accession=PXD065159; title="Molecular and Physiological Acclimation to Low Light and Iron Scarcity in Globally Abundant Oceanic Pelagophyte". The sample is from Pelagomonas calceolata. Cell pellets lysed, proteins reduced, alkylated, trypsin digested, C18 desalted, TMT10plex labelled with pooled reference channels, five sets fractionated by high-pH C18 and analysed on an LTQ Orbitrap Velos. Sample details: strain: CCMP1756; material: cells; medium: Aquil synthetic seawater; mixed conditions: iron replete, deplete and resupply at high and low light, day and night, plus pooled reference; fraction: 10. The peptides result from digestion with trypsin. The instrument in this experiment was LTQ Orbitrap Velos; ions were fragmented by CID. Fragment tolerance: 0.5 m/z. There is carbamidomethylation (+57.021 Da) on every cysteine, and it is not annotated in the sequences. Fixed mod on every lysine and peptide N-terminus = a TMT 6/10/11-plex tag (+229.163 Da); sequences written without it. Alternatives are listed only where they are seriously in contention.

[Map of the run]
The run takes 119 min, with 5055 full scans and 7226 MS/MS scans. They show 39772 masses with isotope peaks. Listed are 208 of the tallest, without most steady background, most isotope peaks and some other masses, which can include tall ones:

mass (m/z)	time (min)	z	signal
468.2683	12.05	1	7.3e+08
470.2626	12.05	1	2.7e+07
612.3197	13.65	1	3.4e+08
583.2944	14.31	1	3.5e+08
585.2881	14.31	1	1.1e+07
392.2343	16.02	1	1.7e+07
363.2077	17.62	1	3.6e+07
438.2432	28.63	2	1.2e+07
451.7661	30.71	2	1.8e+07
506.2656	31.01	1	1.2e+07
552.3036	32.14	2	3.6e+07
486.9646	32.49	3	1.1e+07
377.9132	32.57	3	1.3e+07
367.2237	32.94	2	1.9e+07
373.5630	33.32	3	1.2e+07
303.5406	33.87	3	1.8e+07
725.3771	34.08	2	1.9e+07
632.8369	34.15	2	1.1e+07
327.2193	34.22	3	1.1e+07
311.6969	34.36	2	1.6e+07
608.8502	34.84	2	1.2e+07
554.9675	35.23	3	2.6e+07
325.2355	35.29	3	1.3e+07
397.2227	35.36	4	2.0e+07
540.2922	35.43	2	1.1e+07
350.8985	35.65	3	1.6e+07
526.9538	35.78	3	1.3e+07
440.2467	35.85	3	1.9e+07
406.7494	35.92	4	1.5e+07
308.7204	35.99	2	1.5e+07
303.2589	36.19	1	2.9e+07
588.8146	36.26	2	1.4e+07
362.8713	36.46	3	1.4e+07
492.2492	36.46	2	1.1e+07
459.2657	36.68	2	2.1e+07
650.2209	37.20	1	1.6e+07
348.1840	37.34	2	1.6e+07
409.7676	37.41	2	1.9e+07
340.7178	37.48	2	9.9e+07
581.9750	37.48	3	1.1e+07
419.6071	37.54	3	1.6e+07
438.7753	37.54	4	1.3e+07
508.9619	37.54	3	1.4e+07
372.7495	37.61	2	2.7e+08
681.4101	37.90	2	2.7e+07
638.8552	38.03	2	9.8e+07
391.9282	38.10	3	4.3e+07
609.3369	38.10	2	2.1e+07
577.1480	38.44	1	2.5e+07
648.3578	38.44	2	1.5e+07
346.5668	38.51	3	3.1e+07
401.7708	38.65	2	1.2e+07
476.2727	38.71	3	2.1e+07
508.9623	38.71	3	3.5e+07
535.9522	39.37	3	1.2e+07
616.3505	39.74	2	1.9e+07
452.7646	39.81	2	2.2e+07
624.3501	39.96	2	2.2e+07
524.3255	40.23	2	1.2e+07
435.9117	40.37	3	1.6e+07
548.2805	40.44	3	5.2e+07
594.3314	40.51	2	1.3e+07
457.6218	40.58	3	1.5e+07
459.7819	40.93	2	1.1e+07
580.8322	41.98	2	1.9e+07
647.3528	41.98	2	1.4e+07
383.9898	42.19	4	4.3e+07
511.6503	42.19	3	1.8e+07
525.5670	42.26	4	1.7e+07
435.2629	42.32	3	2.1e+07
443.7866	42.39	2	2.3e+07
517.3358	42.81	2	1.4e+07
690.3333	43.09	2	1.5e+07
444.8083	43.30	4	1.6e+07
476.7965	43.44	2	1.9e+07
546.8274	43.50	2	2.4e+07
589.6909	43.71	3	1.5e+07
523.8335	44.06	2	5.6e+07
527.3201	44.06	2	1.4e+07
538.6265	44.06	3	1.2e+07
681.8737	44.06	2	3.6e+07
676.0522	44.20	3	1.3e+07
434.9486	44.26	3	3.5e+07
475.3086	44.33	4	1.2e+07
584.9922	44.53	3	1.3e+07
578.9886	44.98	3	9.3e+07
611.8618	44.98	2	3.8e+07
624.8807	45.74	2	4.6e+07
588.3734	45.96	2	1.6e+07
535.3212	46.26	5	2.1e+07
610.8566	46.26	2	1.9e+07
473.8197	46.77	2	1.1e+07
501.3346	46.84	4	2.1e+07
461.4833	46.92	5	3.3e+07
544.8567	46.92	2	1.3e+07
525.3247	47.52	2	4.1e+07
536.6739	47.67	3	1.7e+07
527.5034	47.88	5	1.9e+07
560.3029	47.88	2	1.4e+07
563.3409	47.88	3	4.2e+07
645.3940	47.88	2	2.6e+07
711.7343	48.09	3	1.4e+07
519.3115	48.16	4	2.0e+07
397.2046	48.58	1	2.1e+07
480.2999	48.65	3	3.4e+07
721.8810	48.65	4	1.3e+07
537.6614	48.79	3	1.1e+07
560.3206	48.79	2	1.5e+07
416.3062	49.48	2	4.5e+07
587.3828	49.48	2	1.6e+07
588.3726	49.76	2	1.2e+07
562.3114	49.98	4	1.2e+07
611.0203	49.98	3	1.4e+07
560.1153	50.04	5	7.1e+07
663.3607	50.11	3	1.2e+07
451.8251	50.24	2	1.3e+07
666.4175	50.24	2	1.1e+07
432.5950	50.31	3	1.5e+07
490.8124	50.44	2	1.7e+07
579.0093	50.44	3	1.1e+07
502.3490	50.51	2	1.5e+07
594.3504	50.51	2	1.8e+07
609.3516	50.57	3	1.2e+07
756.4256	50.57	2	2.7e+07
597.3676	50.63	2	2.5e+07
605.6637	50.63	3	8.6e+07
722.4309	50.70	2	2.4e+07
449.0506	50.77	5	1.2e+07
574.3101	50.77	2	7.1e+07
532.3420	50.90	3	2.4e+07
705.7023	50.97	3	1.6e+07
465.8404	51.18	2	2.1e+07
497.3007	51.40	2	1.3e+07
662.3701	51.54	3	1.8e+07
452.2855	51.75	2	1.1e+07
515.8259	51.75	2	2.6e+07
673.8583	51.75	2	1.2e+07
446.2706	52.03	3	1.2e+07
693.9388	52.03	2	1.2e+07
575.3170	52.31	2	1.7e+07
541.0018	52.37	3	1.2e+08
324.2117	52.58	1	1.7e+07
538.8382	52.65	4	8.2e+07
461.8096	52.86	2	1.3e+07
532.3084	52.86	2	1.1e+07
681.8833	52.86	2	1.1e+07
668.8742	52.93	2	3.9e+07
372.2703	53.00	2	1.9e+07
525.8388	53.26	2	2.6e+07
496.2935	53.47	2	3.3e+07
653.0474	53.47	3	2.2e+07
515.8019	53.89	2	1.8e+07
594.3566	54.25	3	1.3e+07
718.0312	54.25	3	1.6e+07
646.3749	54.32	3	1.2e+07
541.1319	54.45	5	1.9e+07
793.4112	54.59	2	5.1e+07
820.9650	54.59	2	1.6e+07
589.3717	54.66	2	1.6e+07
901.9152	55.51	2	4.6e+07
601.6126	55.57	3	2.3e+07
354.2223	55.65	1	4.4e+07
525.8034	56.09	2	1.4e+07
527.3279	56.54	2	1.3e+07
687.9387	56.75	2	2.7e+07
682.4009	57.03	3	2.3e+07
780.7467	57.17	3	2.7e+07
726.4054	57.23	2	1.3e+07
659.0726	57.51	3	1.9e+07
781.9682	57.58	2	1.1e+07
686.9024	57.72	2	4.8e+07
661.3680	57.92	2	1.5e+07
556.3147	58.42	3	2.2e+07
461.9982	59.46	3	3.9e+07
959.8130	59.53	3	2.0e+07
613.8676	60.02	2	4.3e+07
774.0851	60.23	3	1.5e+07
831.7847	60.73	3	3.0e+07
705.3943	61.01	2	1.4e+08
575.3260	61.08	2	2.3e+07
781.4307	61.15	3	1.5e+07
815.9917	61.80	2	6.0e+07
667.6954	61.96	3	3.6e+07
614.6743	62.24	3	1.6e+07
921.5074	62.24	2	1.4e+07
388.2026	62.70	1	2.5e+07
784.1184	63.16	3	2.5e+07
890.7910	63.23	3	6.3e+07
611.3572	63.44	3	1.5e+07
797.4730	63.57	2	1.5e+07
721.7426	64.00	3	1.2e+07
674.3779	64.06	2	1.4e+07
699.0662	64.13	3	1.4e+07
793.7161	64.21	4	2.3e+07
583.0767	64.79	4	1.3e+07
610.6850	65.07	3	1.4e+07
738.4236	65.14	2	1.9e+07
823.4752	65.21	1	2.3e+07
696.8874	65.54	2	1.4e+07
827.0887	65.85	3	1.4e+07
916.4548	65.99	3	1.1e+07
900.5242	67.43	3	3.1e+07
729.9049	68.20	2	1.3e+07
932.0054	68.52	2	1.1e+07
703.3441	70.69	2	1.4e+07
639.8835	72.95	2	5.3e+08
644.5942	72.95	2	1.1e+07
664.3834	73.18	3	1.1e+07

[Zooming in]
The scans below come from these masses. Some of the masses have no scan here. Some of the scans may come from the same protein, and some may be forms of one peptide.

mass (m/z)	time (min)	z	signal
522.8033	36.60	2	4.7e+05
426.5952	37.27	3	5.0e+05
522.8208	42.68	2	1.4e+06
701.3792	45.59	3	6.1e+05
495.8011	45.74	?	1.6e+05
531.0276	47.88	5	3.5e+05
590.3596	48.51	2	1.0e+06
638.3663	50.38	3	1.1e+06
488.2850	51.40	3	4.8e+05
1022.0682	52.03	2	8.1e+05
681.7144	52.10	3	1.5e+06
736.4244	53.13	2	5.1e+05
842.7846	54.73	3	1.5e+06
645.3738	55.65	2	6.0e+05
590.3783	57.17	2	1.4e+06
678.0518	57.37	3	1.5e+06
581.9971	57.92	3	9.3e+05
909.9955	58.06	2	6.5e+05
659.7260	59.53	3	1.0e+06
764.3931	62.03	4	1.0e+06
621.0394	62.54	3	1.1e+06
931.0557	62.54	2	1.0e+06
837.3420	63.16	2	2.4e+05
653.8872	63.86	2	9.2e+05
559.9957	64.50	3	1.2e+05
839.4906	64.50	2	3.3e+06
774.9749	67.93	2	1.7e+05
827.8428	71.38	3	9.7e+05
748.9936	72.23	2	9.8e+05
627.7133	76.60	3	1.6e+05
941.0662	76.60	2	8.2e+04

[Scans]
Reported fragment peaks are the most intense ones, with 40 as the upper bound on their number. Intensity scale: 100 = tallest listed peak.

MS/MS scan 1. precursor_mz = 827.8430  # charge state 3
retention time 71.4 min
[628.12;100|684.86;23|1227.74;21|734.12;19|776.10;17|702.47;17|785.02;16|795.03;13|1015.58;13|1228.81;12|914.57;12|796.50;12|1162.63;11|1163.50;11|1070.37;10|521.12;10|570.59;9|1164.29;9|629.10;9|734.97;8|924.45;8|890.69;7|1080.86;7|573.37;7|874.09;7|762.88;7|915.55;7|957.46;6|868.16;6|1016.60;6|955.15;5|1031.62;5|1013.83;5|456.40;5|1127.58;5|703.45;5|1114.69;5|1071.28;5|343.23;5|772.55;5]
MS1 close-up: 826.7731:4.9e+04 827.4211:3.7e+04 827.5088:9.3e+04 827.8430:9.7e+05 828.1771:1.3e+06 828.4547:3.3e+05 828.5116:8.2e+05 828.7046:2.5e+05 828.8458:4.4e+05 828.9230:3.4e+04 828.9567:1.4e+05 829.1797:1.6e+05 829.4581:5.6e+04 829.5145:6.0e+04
Peptide: ILLNKVDLVTPDELTAIR
Chance of being right: 0.99
Protein: CobW C-terminal domain-containing protein (PCAL00307_LOCUS3236, A0A7S4E3I3)
Explained peaks: 343.23: b1; 456.40: b2; 521.12: b5²⁺; 570.59: b6²⁺; 573.37: y5; 628.12: b7²⁺; 684.86: b8²⁺; 702.47: y6; 703.45: y6 iso1; 734.12: b9²⁺; 890.69: b12²⁺; 914.57: y8; 915.55: y8 iso1; 955.15: b13²⁺; 1013.83: y16²⁺; 1015.58: y9; 1016.60: y9 iso1; 1070.37: y17²⁺; 1114.69: y10; 1227.74: y11; 1228.81: y11 iso1

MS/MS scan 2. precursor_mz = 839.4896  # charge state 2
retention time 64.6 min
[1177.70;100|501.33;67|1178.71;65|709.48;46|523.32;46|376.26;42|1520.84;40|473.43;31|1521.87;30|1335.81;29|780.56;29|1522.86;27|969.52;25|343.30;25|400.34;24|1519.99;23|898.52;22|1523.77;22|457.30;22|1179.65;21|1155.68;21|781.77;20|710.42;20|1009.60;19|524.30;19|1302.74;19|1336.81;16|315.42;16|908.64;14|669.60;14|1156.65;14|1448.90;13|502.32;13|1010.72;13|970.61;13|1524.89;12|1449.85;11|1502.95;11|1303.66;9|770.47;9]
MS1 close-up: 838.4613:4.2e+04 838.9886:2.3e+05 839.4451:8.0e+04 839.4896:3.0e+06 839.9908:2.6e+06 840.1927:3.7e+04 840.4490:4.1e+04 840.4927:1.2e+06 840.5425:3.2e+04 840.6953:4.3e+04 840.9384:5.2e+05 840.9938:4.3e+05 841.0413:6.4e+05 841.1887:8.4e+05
Peptide: LGTPATQAWFK
Chance of being right: 0.99
Protein: Uncharacterized protein (PECAL_2P13680, A0A8J2SJL4)
Explained peaks: 315.42: a1; 343.30: b1; 376.26: y1; 400.34: b2; 473.43: a3; 501.33: b3; 502.32: b3 iso1; 523.32: y2; 524.30: y2 iso1; 669.60: b5; 709.48: y3; 710.42: y3 iso1; 770.47: b6; 780.56: y4; 898.52: b7; 908.64: y5; 969.52: b8; 970.61: b8 iso1; 1009.60: y6; 1010.72: y6 iso1; 1155.68: b9; 1156.65: b9 iso1; 1177.70: y8; 1178.71: y8 iso1; 1302.74: b10; 1303.66: b10 iso1; 1335.81: y10; 1336.81: y10 iso1

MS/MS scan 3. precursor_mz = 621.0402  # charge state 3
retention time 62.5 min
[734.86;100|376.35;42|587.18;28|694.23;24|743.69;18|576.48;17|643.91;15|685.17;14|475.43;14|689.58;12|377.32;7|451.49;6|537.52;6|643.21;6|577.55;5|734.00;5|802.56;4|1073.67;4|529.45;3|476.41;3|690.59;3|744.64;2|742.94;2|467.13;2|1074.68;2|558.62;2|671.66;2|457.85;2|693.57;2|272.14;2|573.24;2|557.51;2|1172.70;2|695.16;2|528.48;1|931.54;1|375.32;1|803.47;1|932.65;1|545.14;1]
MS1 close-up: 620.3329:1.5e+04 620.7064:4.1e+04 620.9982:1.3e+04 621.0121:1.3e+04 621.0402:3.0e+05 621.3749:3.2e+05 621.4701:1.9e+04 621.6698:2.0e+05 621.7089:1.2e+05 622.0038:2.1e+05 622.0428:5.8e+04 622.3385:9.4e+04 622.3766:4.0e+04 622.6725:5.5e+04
Peptide: SIVSGEVGDVITVK
Chance of being right: 0.99
Protein: Gfo/Idh/MocA-like oxidoreductase N-terminal domain-containing protein (PECAL_4P16370, A0A8J2SP02)
Explained peaks: 376.35: y1; 377.32: y1 iso1; 451.49: b7²⁺; 475.43: y2; 476.41: y2 iso1; 529.45: b3; 537.52: b9²⁺; 576.48: y3; 577.55: y3 iso1; 587.18: b10²⁺; 685.17: b12-H2O²⁺; 689.58: y4; 690.59: y4 iso1; 694.23: b12²⁺; 734.86: b13-H2O²⁺; 743.69: b13²⁺; 802.56: b6; 803.47: b6 iso1; 1073.67: b9; 1074.68: b9 iso1; 1172.70: b10

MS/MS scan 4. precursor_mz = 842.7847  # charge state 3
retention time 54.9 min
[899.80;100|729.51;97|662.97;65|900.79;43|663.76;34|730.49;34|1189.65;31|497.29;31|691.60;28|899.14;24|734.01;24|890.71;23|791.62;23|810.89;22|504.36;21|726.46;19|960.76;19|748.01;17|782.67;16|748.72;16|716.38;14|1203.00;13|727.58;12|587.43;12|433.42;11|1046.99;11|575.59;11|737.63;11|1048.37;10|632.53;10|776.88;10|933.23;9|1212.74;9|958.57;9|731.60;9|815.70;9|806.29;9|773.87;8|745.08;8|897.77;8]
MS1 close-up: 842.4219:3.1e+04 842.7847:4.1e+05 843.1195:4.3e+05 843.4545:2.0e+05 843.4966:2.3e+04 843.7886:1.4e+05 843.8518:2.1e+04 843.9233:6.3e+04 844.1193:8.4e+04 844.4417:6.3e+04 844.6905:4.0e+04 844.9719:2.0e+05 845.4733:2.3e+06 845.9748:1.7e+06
Peptide: KEGSWYDGLSTDPGAAGK
Chance of being right: 0.99
Protein: Protein root UVB sensitive/RUS domain-containing protein (PECAL_4P15820, A0A8J2SVW9)
Explained peaks: 433.42: y2; 504.36: y3; 575.59: y4; 587.43: b1; 632.53: y5; 662.97: b7²⁺; 691.60: b8²⁺; 716.38: b2; 729.51: y6; 730.49: y6 iso1; 748.01: b9²⁺; 782.67: b10-H2O²⁺; 791.62: b10²⁺; 890.71: b12-H2O²⁺; 899.80: b12²⁺

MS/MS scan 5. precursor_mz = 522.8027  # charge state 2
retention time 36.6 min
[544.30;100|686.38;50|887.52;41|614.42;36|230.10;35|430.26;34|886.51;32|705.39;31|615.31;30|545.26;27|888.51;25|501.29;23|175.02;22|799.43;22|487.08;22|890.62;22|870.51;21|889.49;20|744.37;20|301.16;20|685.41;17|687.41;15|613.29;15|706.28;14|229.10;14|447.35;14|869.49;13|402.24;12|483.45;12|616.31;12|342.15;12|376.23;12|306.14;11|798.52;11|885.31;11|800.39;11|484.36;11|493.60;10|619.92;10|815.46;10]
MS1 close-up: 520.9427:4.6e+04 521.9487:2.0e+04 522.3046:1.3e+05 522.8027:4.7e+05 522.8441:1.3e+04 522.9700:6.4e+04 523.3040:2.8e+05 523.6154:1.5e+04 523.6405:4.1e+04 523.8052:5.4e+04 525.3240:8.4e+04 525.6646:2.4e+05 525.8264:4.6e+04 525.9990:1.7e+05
Peptide: AAGDAALAR
Chance of being right: 0.99
Protein: Protochlorophyllide reductase (PECAL_1P11870, A0A8J2S7Q7)
Explained peaks: 175.02: y1; 229.10: y2-NH3; 301.16: b1; 342.15: y3-NH3; 430.26: y4; 501.29: y5; 544.30: b4; 545.26: b4 iso1; 616.31: y6; 686.38: b6; 687.41: b6 iso1; 744.37: y8; 799.43: b7; 800.39: b7 iso1; 870.51: b8

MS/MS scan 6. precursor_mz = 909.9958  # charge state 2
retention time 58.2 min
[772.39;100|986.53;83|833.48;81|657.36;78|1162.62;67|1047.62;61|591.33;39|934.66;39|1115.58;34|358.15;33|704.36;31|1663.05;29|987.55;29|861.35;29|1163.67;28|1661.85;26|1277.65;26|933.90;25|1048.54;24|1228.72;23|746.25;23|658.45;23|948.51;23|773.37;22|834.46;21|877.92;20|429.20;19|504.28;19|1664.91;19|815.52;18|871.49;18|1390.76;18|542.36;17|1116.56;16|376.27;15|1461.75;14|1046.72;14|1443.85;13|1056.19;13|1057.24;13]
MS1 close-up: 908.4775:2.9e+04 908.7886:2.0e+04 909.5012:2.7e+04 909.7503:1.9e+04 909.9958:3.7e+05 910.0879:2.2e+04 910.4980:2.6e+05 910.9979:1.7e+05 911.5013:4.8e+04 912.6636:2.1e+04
Peptide: QALDDVDEISGAK
Chance of being right: 0.99
Protein: Letm1 RBD domain-containing protein (PCAL00307_LOCUS22140, A0A7S4EE55)
Explained peaks: 358.15: b1; 376.27: y1; 429.20: b2; 504.28: y3; 542.36: b3; 591.33: y4; 657.36: b4; 658.45: b4 iso1; 704.36: y5; 772.39: b5; 773.37: b5 iso1; 815.52: y6-H2O; 833.48: y6; 834.46: y6 iso1; 871.49: b6; 948.51: y7; 986.53: b7; 987.55: b7 iso1; 1047.62: y8; 1048.54: y8 iso1; 1115.58: b8; 1116.56: b8 iso1; 1162.62: y9; 1163.67: y9 iso1; 1228.72: b9; 1277.65: y10; 1390.76: y11; 1443.85: b12; 1461.75: y12

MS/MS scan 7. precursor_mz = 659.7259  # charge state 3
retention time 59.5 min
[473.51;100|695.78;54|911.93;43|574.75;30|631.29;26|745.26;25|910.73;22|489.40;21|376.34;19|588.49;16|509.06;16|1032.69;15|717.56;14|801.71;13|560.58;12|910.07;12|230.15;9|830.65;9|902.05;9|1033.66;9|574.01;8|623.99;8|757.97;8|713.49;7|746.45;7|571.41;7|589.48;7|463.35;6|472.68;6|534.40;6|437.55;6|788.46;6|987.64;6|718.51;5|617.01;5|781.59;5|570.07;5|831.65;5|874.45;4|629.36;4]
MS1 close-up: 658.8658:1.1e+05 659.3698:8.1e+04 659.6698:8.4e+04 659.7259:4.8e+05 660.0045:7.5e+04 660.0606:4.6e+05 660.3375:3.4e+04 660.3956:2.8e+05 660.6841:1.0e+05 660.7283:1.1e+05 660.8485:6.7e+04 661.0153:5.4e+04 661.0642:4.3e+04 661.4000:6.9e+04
Peptide: GEKGDAMLEVLK
Chance of being right: 0.99
Protein: 26S proteasome non-ATPase regulatory subunit 2 homolog (PECAL_6P09470, A0A8J2SXA7)
Explained peaks: 376.34: y1; 473.51: b5²⁺; 489.40: y2; 509.06: b6²⁺; 571.41: y3-NH3; 574.75: y8²⁺ or b7²⁺; 588.49: y3; 589.48: y3 iso1; 631.29: b8²⁺; 695.78: b9²⁺; 717.56: y4; 718.51: y4 iso1; 745.26: b10²⁺; 781.59: y10²⁺; 801.71: b11²⁺; 830.65: y5; 831.65: y5 iso1; 1032.69: y7; 1033.66: y7 iso1

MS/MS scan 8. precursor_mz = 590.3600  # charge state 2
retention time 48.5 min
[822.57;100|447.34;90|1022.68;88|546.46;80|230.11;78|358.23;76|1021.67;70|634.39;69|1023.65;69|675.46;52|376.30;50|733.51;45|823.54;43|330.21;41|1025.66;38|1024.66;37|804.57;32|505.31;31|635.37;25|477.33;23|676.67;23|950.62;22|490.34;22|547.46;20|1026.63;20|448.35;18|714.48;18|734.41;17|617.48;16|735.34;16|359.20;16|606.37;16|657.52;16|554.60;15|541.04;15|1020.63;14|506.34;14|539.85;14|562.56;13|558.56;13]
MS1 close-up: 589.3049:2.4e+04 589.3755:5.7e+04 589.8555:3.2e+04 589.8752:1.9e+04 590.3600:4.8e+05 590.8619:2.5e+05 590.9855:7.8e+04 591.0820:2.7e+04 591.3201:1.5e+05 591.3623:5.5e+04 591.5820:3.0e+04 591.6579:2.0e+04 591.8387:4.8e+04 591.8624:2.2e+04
Peptide: unassigned

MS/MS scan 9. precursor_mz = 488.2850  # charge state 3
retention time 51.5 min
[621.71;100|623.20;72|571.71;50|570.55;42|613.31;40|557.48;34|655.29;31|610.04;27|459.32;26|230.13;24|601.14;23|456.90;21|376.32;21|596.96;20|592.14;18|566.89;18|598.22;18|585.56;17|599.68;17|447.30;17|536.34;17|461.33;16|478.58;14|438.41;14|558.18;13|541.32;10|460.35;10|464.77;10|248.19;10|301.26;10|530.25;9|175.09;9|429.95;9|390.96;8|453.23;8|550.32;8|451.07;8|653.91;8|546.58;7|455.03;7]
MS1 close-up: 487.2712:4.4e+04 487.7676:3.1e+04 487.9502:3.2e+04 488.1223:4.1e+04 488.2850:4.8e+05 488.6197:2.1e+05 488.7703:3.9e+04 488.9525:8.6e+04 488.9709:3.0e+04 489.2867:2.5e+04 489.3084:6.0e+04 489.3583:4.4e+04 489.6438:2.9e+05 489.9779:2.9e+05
Peptide: no peptide assigned

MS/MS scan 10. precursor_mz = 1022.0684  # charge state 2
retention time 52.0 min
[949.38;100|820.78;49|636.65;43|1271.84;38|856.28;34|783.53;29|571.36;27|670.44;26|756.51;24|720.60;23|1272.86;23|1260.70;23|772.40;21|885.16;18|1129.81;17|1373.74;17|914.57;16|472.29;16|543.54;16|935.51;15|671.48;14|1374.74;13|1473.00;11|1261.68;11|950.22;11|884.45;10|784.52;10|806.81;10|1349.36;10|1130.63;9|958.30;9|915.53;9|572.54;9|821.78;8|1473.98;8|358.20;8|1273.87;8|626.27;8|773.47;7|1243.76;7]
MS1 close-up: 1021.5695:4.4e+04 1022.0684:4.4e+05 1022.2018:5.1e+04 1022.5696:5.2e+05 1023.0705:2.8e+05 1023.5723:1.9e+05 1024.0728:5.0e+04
Peptide: QNVVIMKPAAEAGEQ
Chance of being right: 0.99
Protein: SnoaL-like domain-containing protein (PECAL_5P25880, A0A8J2SYK6)
Explained peaks: 358.20: b1; 472.29: b2; 571.36: b3; 572.54: b3 iso1; 636.65: b7²⁺; 670.44: b4; 671.48: b4 iso1; 720.60: b9²⁺; 772.40: y8; 773.47: y8 iso1; 783.53: b5; 784.52: b5 iso1; 820.78: b11²⁺; 856.28: b12²⁺; 914.57: b6; 915.53: b6 iso1; 949.38: b14²⁺; 1129.81: y9; 1130.63: y9 iso1; 1260.70: y10; 1261.68: y10 iso1; 1271.84: b7; 1272.86: b7 iso1; 1373.74: y11; 1374.74: y11 iso1; 1473.00: y12; 1473.98: y12 iso1

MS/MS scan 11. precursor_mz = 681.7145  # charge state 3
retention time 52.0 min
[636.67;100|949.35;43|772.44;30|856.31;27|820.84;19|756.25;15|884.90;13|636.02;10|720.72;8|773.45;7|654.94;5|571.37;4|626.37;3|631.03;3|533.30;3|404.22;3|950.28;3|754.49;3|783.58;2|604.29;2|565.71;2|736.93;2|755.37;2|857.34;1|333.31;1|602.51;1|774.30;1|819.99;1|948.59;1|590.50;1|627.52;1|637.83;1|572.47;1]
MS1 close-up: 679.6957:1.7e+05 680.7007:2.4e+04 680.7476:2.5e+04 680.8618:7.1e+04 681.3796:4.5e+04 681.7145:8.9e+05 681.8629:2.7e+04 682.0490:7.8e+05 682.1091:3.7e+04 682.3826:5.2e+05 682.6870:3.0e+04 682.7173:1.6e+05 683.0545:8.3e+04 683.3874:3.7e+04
Same neutral mass as scan 10, in a different charge state and at about the same time. Shared peaks include scan 10's b3, b7²⁺, b9²⁺, b11²⁺, b12²⁺, b14²⁺ and y8.
Peptide: QNVVIMKPAAEAGEQ
Chance of being right: 0.99
Protein: SnoaL-like domain-containing protein (PECAL_5P25880, A0A8J2SYK6)
Explained peaks: 404.22: y4; 533.30: y5; 571.37: b3; 572.47: b3 iso1; 631.03: y10²⁺; 636.67: b7²⁺; 720.72: b9²⁺; 754.49: y8-H2O; 755.37: y8-H2O iso1; 756.25: b10²⁺; 772.44: y8; 773.45: y8 iso1; 820.84: b11²⁺; 856.31: b12²⁺; 884.90: b13²⁺; 949.35: b14²⁺

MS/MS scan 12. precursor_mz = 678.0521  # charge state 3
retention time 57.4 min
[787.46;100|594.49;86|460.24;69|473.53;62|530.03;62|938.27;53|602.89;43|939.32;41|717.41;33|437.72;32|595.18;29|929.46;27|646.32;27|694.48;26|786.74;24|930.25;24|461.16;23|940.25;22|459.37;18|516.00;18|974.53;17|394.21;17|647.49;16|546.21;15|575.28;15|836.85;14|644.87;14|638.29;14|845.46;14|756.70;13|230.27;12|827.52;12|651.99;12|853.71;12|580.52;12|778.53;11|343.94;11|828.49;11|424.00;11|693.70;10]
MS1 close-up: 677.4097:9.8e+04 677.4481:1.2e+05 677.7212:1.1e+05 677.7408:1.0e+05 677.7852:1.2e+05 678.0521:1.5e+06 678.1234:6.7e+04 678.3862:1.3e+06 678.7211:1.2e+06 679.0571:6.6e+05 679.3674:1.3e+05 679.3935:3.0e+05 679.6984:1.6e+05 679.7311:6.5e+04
Peptide: KVTSALEQAADVADR
Chance of being right: 0.99
Protein: Uncharacterized protein (PECAL_5P27350, A0A8J2T1V6)
Explained peaks: 343.94: b2²⁺; 394.21: b3²⁺; 437.72: b4²⁺; 460.24: y4; 461.16: y4 iso1; 473.53: b5²⁺; 530.03: b6²⁺; 575.28: y5; 594.49: b7²⁺; 646.32: y6; 717.41: y7; 827.52: b12-H2O²⁺; 836.85: b12²⁺; 845.46: y8; 929.46: b14²⁺; 974.53: y9

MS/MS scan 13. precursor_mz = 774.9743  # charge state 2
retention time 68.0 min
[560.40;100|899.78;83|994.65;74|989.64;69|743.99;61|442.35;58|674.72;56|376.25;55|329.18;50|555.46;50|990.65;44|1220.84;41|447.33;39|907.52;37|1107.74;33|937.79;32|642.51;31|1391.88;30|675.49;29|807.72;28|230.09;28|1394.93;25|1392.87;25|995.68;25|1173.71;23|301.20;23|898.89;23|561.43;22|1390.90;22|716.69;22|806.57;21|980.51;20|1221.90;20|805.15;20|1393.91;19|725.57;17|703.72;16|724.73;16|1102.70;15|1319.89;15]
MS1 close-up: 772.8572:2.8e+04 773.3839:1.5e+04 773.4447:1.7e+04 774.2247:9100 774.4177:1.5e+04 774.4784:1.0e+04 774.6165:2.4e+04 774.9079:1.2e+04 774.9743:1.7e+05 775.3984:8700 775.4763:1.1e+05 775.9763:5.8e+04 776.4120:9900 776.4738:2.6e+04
Peptide: VLLSTMDLAK
Chance of being right: 0.99
Protein: Uncharacterized protein (PECAL_5P27350, A0A8J2T1V6)
Explained peaks: 301.20: a1; 329.18: b1; 376.25: y1; 442.35: b2; 447.33: y2; 555.46: b3; 560.40: y3; 561.43: y3 iso1; 642.51: b4; 675.49: y4; 725.57: b5-H2O; 806.57: y5; 907.52: y6; 989.64: b7; 990.65: b7 iso1; 994.65: y7; 995.68: y7 iso1; 1102.70: b8; 1107.74: y8; 1173.71: b9; 1220.84: y9; 1221.90: y9 iso1

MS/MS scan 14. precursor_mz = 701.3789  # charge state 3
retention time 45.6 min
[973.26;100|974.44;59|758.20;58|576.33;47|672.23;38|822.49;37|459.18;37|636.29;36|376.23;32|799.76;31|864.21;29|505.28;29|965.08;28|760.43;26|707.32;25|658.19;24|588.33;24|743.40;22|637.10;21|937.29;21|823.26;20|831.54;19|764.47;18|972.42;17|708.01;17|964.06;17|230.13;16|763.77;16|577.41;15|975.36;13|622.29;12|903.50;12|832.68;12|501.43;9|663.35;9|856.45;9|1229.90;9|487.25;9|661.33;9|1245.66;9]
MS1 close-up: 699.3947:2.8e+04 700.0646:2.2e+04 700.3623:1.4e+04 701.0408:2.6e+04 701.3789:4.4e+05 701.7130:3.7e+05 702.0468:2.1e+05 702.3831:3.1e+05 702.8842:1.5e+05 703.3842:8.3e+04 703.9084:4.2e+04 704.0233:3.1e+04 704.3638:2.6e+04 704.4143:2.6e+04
Peptide: NDEERAQAQAALAEK
Chance of being right: 0.99
Protein: Band 7 domain-containing protein (PECAL_3P14580, A0A8J2SIJ5)
Explained peaks: 230.13: b2²⁺; 376.23: y1; 459.18: b2; 487.25: y2-H2O; 505.28: y2; 576.33: y3; 577.41: y3 iso1; 588.33: b3; 636.29: b9²⁺; 672.23: b10²⁺; 707.32: b11²⁺; 743.40: y5-NH3; 758.20: y12²⁺; 760.43: y5; 763.77: b12²⁺; 799.76: b13²⁺; 822.49: y13²⁺; 831.54: y6; 832.68: y6 iso1; 856.45: b5-NH3; 864.21: b14²⁺

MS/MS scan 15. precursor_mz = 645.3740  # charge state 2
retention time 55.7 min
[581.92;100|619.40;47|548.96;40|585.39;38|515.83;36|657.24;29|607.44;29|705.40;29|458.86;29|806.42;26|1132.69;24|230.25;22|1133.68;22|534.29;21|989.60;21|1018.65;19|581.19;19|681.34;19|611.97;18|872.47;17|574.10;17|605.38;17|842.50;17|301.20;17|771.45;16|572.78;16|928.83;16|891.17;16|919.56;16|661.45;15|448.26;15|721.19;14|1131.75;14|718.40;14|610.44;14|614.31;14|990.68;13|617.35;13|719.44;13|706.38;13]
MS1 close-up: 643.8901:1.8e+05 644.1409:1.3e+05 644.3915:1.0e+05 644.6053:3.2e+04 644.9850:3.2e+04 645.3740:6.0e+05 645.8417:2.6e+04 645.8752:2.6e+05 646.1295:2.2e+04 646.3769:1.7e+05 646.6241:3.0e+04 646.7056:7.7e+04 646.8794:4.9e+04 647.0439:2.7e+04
Peptide: AFAGETLVPR
Chance of being right: 0.99
Protein: Letm1 RBD domain-containing protein (PCAL00307_LOCUS22140, A0A7S4EE55)
Explained peaks: 301.20: b1; 448.26: b2; 585.39: y5; 705.40: b5; 706.38: b5 iso1; 771.45: y7; 806.42: b6; 842.50: y8; 919.56: b7; 989.60: y9; 990.68: y9 iso1; 1018.65: b8

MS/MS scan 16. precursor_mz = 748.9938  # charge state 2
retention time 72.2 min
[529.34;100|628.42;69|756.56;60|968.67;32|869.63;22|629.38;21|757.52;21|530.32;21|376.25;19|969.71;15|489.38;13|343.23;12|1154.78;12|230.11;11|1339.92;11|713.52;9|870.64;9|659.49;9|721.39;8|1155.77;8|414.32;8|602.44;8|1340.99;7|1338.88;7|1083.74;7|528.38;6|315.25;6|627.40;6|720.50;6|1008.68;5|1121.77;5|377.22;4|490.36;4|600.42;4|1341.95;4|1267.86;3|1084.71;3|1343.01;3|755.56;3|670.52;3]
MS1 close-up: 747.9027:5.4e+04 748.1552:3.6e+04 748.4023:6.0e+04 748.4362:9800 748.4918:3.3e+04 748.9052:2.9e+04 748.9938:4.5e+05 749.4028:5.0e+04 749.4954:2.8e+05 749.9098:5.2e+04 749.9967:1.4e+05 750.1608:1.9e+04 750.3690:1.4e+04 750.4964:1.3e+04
Peptide: IADVLPGLLK
Chance of being right: 0.99
Protein: Uncharacterized protein (PECAL_2P17010, A0A8J2SLF8)
Explained peaks: 315.25: a1; 343.23: b1; 376.25: y1; 377.22: y1 iso1; 414.32: b2; 489.38: y2; 490.36: y2 iso1; 529.34: b3; 530.32: b3 iso1; 600.42: a4; 602.44: y3; 628.42: b4; 629.38: b4 iso1; 659.49: y4; 713.52: a5; 756.56: y5; 757.52: y5 iso1; 869.63: y6; 870.64: y6 iso1; 968.67: y7; 969.71: y7 iso1; 1008.68: b8; 1083.74: y8; 1084.71: y8 iso1; 1121.77: b9; 1154.78: y9; 1155.77: y9 iso1

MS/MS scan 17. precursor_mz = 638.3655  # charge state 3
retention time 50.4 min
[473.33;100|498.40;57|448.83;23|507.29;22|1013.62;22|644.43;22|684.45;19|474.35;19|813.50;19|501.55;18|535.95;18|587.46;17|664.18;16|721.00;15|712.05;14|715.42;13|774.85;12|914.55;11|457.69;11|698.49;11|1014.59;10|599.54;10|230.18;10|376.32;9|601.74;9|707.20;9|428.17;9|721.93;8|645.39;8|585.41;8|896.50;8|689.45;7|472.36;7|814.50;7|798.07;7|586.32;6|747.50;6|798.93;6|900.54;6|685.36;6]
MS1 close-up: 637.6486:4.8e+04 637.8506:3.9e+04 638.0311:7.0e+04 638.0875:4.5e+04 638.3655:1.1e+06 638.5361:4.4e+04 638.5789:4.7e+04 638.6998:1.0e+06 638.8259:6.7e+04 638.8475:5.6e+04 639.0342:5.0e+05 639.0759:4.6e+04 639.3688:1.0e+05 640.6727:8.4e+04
Peptide: VGQAVETVGQAGNPK
Chance of being right: 0.99
Protein: 26S proteasome non-ATPase regulatory subunit 2 homolog (PECAL_6P09470, A0A8J2SXA7)
Explained peaks: 376.32: y1; 448.83: b7-H2O²⁺; 457.69: b7²⁺; 473.33: y2; 474.35: y2 iso1; 498.40: b8-H2O²⁺; 507.29: b8²⁺; 535.95: b9²⁺; 585.41: b4; 587.46: y3; 644.43: y4; 645.39: y4 iso1; 664.18: b12²⁺; 684.45: b5; 685.36: b5 iso1; 698.49: y5-NH3; 712.05: b13-H2O²⁺; 715.42: y5; 721.00: b13²⁺; 813.50: b6; 814.50: b6 iso1; 896.50: b7-H2O; 900.54: y7; 914.55: b7; 1013.62: b8; 1014.59: b8 iso1

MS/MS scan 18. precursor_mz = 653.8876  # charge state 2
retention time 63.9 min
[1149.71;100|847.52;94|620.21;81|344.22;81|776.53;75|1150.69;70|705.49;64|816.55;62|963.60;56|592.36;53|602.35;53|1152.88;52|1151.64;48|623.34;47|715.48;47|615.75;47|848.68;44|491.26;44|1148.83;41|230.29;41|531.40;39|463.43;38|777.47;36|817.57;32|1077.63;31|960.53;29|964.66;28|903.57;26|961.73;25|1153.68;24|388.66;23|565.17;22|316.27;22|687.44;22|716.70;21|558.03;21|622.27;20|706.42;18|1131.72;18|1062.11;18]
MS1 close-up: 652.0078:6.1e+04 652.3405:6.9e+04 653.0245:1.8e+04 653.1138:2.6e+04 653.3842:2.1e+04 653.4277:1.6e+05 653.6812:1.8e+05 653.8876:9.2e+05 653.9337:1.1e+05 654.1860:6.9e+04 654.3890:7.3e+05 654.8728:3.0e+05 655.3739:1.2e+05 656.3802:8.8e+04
Peptide: NFTLAALTAR
Chance of being right: 0.99
Protein: Band 7 domain-containing protein (PECAL_3P14580, A0A8J2SIJ5)
Explained peaks: 316.27: a1; 344.22: b1; 463.43: a2; 491.26: b2; 531.40: y5; 592.36: b3; 602.35: y6; 687.44: b4-H2O; 705.49: b4; 706.42: b4 iso1; 715.48: y7; 776.53: b5; 777.47: b5 iso1; 816.55: y8; 817.57: y8 iso1; 847.52: b6; 848.68: b6 iso1; 960.53: b7; 963.60: y9; 964.66: y9 iso1

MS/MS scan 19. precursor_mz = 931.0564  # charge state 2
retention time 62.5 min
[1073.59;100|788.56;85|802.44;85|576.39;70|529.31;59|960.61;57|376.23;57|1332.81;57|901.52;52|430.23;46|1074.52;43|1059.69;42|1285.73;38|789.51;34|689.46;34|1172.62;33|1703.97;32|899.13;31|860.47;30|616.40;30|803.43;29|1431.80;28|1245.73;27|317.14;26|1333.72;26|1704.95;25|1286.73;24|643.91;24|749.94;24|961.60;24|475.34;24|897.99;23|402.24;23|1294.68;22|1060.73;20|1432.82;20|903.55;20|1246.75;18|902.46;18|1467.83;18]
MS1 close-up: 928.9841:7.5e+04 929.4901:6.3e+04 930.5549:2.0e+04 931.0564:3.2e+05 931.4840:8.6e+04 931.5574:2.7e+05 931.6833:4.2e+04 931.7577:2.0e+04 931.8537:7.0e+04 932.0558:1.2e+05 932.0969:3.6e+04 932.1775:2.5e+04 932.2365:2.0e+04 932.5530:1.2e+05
The same neutral mass as scan 3, in a different charge state and at about the same time. Recurring here: scan 3's b3, b6, b9, b10, y1, y2, y3 and y4.
Peptide: SIVSGEVGDVITVK
Chance of being right: 0.99
Protein: Gfo/Idh/MocA-like oxidoreductase N-terminal domain-containing protein (PECAL_4P16370, A0A8J2SP02)
Explained peaks: 317.14: b1; 376.23: y1; 402.24: a2; 430.23: b2; 475.34: y2; 529.31: b3; 576.39: y3; 616.40: b4; 689.46: y4; 788.56: y5; 789.51: y5 iso1; 802.44: b6; 803.43: b6 iso1; 901.52: b7; 902.46: b7 iso1; 903.55: y6; 960.61: y7; 961.60: y7 iso1; 1059.69: y8; 1060.73: y8 iso1; 1073.59: b9; 1074.52: b9 iso1; 1172.62: b10; 1245.73: y10; 1246.75: y10 iso1; 1285.73: b11; 1286.73: b11 iso1; 1332.81: y11; 1333.72: y11 iso1; 1431.80: y12; 1432.82: y12 iso1; 1467.83: b13-H2O

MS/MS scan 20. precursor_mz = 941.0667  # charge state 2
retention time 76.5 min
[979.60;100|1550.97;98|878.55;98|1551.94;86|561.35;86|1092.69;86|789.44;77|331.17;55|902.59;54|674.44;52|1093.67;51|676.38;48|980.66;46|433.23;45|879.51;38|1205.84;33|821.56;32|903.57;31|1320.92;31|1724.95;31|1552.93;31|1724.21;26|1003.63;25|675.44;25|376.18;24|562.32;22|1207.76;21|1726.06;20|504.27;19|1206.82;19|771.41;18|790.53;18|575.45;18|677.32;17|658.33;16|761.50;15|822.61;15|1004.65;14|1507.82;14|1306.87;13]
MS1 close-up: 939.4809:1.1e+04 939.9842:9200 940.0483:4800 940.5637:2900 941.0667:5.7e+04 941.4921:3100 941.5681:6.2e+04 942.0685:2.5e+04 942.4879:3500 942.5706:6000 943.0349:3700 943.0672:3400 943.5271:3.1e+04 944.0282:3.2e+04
Peptide: TPFTIITGFLGAGK
Chance of being right: 0.99
Protein: CobW C-terminal domain-containing protein (PCAL00307_LOCUS3236, A0A7S4E3I3)
Explained peaks: 331.17: b1; 376.18: y1; 433.23: y2; 504.27: y3; 561.35: y4; 562.32: y4 iso1; 575.45: b3; 658.33: b4-H2O; 674.44: y5; 675.44: y5 iso1; 676.38: b4; 677.32: b4 iso1; 761.50: a5; 771.41: b5-H2O; 789.44: b5; 790.53: b5 iso1; 821.56: y6; 822.61: y6 iso1; 878.55: y7; 879.51: y7 iso1; 902.59: b6; 903.57: b6 iso1; 979.60: y8; 980.66: y8 iso1; 1003.63: b7; 1004.65: b7 iso1; 1092.69: y9; 1093.67: y9 iso1; 1205.84: y10; 1206.82: y10 iso1; 1207.76: b9; 1306.87: y11; 1320.92: b10; 1550.97: y13; 1551.94: y13 iso1

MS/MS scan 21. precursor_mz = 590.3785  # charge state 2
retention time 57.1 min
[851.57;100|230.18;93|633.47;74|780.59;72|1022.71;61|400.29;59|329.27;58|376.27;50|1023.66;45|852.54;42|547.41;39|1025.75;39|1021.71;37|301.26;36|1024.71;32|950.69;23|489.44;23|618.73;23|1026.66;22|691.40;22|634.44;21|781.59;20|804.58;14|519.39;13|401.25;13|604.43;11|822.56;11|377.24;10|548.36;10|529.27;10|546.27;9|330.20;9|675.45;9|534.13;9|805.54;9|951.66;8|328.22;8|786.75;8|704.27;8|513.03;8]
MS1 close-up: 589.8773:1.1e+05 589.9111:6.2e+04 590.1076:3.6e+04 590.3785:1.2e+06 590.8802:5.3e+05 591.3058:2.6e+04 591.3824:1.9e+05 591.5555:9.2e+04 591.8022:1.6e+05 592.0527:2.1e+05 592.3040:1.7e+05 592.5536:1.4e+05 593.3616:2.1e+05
Peptide: VAFGSLK
Chance of being right: 0.95
Protein: Peptidase C1A papain C-terminal domain-containing protein (PCAL00307_LOCUS20620, A0A7S4A6E7)
Explained peaks: 301.26: a1; 329.27: b1; 376.27: y1; 377.24: y1 iso1; 400.29: b2; 401.25: b2 iso1; 489.44: y2; 519.39: a3; 529.27: b3-H2O; 547.41: b3; 548.36: b3 iso1; 604.43: b4; 633.47: y4; 634.44: y4 iso1; 691.40: b5; 780.59: y5; 781.59: y5 iso1; 804.58: b6; 805.54: b6 iso1; 851.57: y6; 852.54: y6 iso1

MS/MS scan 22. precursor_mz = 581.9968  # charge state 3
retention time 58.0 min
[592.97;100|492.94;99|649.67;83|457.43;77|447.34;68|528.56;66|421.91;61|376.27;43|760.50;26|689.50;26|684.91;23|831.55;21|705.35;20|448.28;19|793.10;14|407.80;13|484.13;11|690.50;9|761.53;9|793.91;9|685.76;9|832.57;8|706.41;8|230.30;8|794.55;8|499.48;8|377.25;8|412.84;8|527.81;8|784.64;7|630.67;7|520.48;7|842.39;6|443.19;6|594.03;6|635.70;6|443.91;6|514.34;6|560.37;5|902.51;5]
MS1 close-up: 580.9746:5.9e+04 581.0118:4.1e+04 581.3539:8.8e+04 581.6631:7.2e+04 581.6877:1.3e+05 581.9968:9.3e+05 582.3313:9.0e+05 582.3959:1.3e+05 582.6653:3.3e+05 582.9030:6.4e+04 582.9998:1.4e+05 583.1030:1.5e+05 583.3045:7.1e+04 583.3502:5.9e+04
Peptide: NVFDHAAAELAK
Chance of being right: 0.99
Protein: Uncharacterized protein (PECAL_1P06990, A0A8J2WPZ4)
Explained peaks: 376.27: y1; 377.25: y1 iso1; 421.91: b5²⁺; 447.34: y2; 448.28: y2 iso1; 457.43: b6²⁺; 492.94: b7²⁺; 520.48: y8²⁺; 528.56: b8²⁺; 560.37: y3; 592.97: b9²⁺; 649.67: b10²⁺; 684.91: b11²⁺; 689.50: y4; 690.50: y4 iso1; 705.35: b4; 706.41: b4 iso1; 760.50: y5; 761.53: y5 iso1; 831.55: y6; 832.57: y6 iso1; 842.39: b5; 902.51: y7

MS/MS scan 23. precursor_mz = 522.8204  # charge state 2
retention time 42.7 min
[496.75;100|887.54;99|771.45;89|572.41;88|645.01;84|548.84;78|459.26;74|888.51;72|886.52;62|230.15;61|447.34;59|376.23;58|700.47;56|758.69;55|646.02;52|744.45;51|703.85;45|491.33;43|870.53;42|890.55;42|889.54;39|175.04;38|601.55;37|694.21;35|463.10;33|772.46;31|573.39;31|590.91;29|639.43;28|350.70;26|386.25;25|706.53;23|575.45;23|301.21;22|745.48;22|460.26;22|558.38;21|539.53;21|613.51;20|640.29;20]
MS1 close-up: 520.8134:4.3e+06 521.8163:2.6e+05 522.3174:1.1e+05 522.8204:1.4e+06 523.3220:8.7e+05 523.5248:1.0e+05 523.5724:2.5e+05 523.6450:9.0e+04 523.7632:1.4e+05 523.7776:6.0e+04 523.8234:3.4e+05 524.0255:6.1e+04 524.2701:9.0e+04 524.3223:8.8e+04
Peptide: ASALQAVR
Chance of being right: 0.90
Protein: Sec1 family domain-containing protein 1 (PECAL_4P27680, A0A8J2SXQ4)
Explained peaks: 175.04: y1; 301.21: b1; 459.26: b3; 460.26: b3 iso1; 572.41: b4; 573.39: b4 iso1; 639.43: y6-H2O; 700.47: b5; 744.45: y7; 745.48: y7 iso1; 771.45: b6; 772.46: b6 iso1; 870.53: b7

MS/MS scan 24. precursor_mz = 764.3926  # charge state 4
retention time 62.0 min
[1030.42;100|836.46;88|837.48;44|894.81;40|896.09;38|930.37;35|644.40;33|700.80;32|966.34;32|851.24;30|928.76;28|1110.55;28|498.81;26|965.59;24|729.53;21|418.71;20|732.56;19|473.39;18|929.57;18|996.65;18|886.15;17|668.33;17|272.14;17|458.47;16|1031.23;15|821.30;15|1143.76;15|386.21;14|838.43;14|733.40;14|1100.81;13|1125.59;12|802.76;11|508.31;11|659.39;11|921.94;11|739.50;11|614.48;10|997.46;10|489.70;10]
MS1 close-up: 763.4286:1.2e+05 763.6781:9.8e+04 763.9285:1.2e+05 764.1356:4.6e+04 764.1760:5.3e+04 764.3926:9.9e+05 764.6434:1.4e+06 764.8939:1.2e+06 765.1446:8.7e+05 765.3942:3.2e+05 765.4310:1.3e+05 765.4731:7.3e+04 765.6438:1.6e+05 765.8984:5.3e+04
Peptide: LDEGIVSVKDWSAAECPACHVPR
Chance of being right: 0.99
Protein: Uncharacterized protein (PECAL_3P09100, A0A8J2SFI4)
Explained peaks: 272.14: y2; 418.71: y7²⁺; 458.47: b2; 498.81: y8²⁺; 508.31: y4; 644.40: b4; 668.33: y5; 700.80: b9²⁺; 729.53: a5; 739.50: y6; 836.46: y7; 837.48: y7 iso1; 851.24: b11²⁺; 894.81: b12²⁺; 928.76: b21³⁺; 930.37: b13²⁺; 965.59: b14²⁺; 996.65: y8; 997.46: y8 iso1; 1030.42: b15²⁺; 1110.55: b16²⁺; 1125.59: y9

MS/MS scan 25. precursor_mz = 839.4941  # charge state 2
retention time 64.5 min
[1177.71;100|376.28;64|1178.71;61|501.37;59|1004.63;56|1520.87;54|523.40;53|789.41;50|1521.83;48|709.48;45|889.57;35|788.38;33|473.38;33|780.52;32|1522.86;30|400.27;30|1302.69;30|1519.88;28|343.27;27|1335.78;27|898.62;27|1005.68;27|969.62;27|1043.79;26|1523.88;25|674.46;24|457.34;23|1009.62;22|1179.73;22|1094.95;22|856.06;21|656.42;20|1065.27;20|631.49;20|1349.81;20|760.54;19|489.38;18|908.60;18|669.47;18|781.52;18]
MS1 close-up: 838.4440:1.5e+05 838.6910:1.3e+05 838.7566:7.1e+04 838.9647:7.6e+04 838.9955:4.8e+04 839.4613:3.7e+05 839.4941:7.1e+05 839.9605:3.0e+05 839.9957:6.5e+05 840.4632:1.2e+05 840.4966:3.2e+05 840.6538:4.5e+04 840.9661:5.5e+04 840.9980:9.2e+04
Same precursor as scan 2 and at about the same time. Recurring here: scan 2's y1, y2, y3, y4, y5, y6, y8 and y10.
Peptide: LGTPATQAWFK
Chance of being right: 0.90
Protein: Uncharacterized protein (PECAL_2P13680, A0A8J2SJL4)
Explained peaks: 343.27: b1; 376.28: y1; 400.27: b2; 473.38: a3; 501.37: b3; 523.40: y2; 669.47: b5; 709.48: y3; 780.52: y4; 781.52: y4 iso1; 898.62: b7; 908.60: y5; 969.62: b8; 1009.62: y6; 1177.71: y8; 1178.71: y8 iso1; 1302.69: b10; 1335.78: y10

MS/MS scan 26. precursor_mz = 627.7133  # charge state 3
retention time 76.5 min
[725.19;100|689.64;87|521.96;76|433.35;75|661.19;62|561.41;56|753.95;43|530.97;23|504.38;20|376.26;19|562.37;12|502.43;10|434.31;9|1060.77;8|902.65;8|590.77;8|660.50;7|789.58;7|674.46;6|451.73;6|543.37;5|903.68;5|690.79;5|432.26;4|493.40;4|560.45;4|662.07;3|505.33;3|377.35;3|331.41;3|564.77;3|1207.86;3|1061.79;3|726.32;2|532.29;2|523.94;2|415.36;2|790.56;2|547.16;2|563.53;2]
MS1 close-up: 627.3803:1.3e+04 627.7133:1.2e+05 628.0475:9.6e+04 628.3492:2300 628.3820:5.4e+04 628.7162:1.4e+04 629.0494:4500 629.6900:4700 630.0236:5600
Same neutral mass as scan 20, at another charge and at about the same time. Shared peaks include scan 20's b5, b6, b9, y1, y2, y3, y4 and y5.
Peptide: TPFTIITGFLGAGK
Chance of being right: 0.99
Protein: CobW C-terminal domain-containing protein (PCAL00307_LOCUS3236, A0A7S4E3I3)
Explained peaks: 331.41: b1; 376.26: y1; 377.35: y1 iso1; 415.36: y2-H2O; 433.35: y2; 434.31: y2 iso1; 493.40: b7-H2O²⁺; 502.43: b7²⁺; 504.38: y3; 505.33: y3 iso1; 521.96: b8-H2O²⁺; 530.97: b8²⁺; 543.37: y4-H2O; 547.16: y9²⁺; 561.41: y4; 562.37: y4 iso1; 661.19: b10²⁺; 674.46: y5; 689.64: b11²⁺; 725.19: b12²⁺; 789.58: b5; 790.56: b5 iso1; 902.65: b6; 903.68: b6 iso1; 1060.77: b8; 1061.79: b8 iso1; 1207.86: b9

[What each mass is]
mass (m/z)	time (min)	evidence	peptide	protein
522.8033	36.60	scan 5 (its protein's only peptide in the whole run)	AAGDAALAR	Protochlorophyllide reductase (A0A8J2S7Q7) (rests on one peptide)
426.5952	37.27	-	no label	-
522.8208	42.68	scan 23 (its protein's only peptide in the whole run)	ASALQAVR	Sec1 family domain-containing protein 1 (A0A8J2SXQ4) (rests on one peptide)
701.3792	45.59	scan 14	NDEERAQAQAALAEK	Band 7 domain-containing protein (A0A8J2SIJ5)
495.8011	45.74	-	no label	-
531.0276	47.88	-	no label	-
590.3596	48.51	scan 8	no label	-
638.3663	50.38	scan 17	VGQAVETVGQAGNPK	26S proteasome non-ATPase regulatory subunit 2 homolog (A0A8J2SXA7)
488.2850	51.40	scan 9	no label	-
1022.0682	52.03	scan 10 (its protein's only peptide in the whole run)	QNVVIMKPAAEAGEQ	SnoaL-like domain-containing protein (A0A8J2SYK6) (rests on one peptide)
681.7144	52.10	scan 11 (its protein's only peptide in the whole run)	QNVVIMKPAAEAGEQ	SnoaL-like domain-containing protein (A0A8J2SYK6) (rests on one peptide)
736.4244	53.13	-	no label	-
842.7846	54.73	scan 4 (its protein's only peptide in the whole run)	KEGSWYDGLSTDPGAAGK	Protein root UVB sensitive/RUS domain-containing protein (A0A8J2SVW9) (rests on one peptide)
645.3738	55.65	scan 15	AFAGETLVPR	Letm1 RBD domain-containing protein (A0A7S4EE55)
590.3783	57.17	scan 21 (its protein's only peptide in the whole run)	VAFGSLK	Peptidase C1A papain C-terminal domain-containing protein (A0A7S4A6E7) (rests on one peptide)
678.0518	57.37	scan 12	KVTSALEQAADVADR	Uncharacterized protein (A0A8J2T1V6)
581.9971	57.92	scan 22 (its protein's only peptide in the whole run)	NVFDHAAAELAK	Uncharacterized protein (A0A8J2WPZ4) (rests on one peptide)
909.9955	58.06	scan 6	QALDDVDEISGAK	Letm1 RBD domain-containing protein (A0A7S4EE55)
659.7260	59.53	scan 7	GEKGDAMLEVLK	26S proteasome non-ATPase regulatory subunit 2 homolog (A0A8J2SXA7)
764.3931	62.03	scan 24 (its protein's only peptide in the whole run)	LDEGIVSVKDWSAAECPACHVPR	Uncharacterized protein (A0A8J2SFI4) (rests on one peptide)
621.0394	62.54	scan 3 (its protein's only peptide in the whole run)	SIVSGEVGDVITVK	Gfo/Idh/MocA-like oxidoreductase N-terminal domain-containing protein (A0A8J2SP02) (rests on one peptide)
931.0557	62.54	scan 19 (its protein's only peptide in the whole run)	SIVSGEVGDVITVK	Gfo/Idh/MocA-like oxidoreductase N-terminal domain-containing protein (A0A8J2SP02) (rests on one peptide)
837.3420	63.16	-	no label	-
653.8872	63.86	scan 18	NFTLAALTAR	Band 7 domain-containing protein (A0A8J2SIJ5)
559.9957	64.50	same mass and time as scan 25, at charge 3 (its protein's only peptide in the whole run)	LGTPATQAWFK	Uncharacterized protein (A0A8J2SJL4) (rests on one peptide)
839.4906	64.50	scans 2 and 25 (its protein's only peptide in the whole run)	LGTPATQAWFK	Uncharacterized protein (A0A8J2SJL4) (rests on one peptide)
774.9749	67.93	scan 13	VLLSTMDLAK	Uncharacterized protein (A0A8J2T1V6)
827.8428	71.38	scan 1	ILLNKVDLVTPDELTAIR	CobW C-terminal domain-containing protein (A0A7S4E3I3)
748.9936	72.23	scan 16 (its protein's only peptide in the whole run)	IADVLPGLLK	Uncharacterized protein (A0A8J2SLF8) (rests on one peptide)
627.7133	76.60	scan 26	TPFTIITGFLGAGK	CobW C-terminal domain-containing protein (A0A7S4E3I3)
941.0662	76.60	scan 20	TPFTIITGFLGAGK	CobW C-terminal domain-containing protein (A0A7S4E3I3)

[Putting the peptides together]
- Scans 1, 20 and 26: 2 peptides of CobW C-terminal domain-containing protein (PCAL00307_LOCUS3236, A0A7S4E3I3). These scans cover residues 76-89 and 232-249 of its 415 residues.
- Scans 6 and 15: 2 peptides of Letm1 RBD domain-containing protein (PCAL00307_LOCUS22140, A0A7S4EE55). These scans cover residues 313-325 and 544-553 of its 636 residues.
- Scans 7 and 17: 2 peptides of 26S proteasome non-ATPase regulatory subunit 2 homolog (PECAL_6P09470, A0A8J2SXA7). These scans cover residues 582-593 and 857-871 of its 925 residues.
- Scans 12 and 13: 2 peptides of Uncharacterized protein (PECAL_5P27350, A0A8J2T1V6). These scans cover residues 252-261 and 451-465 of its 771 residues.
- Scans 14 and 18: 2 peptides of Band 7 domain-containing protein (PECAL_3P14580, A0A8J2SIJ5). These scans cover residues 183-207 of its 347 residues.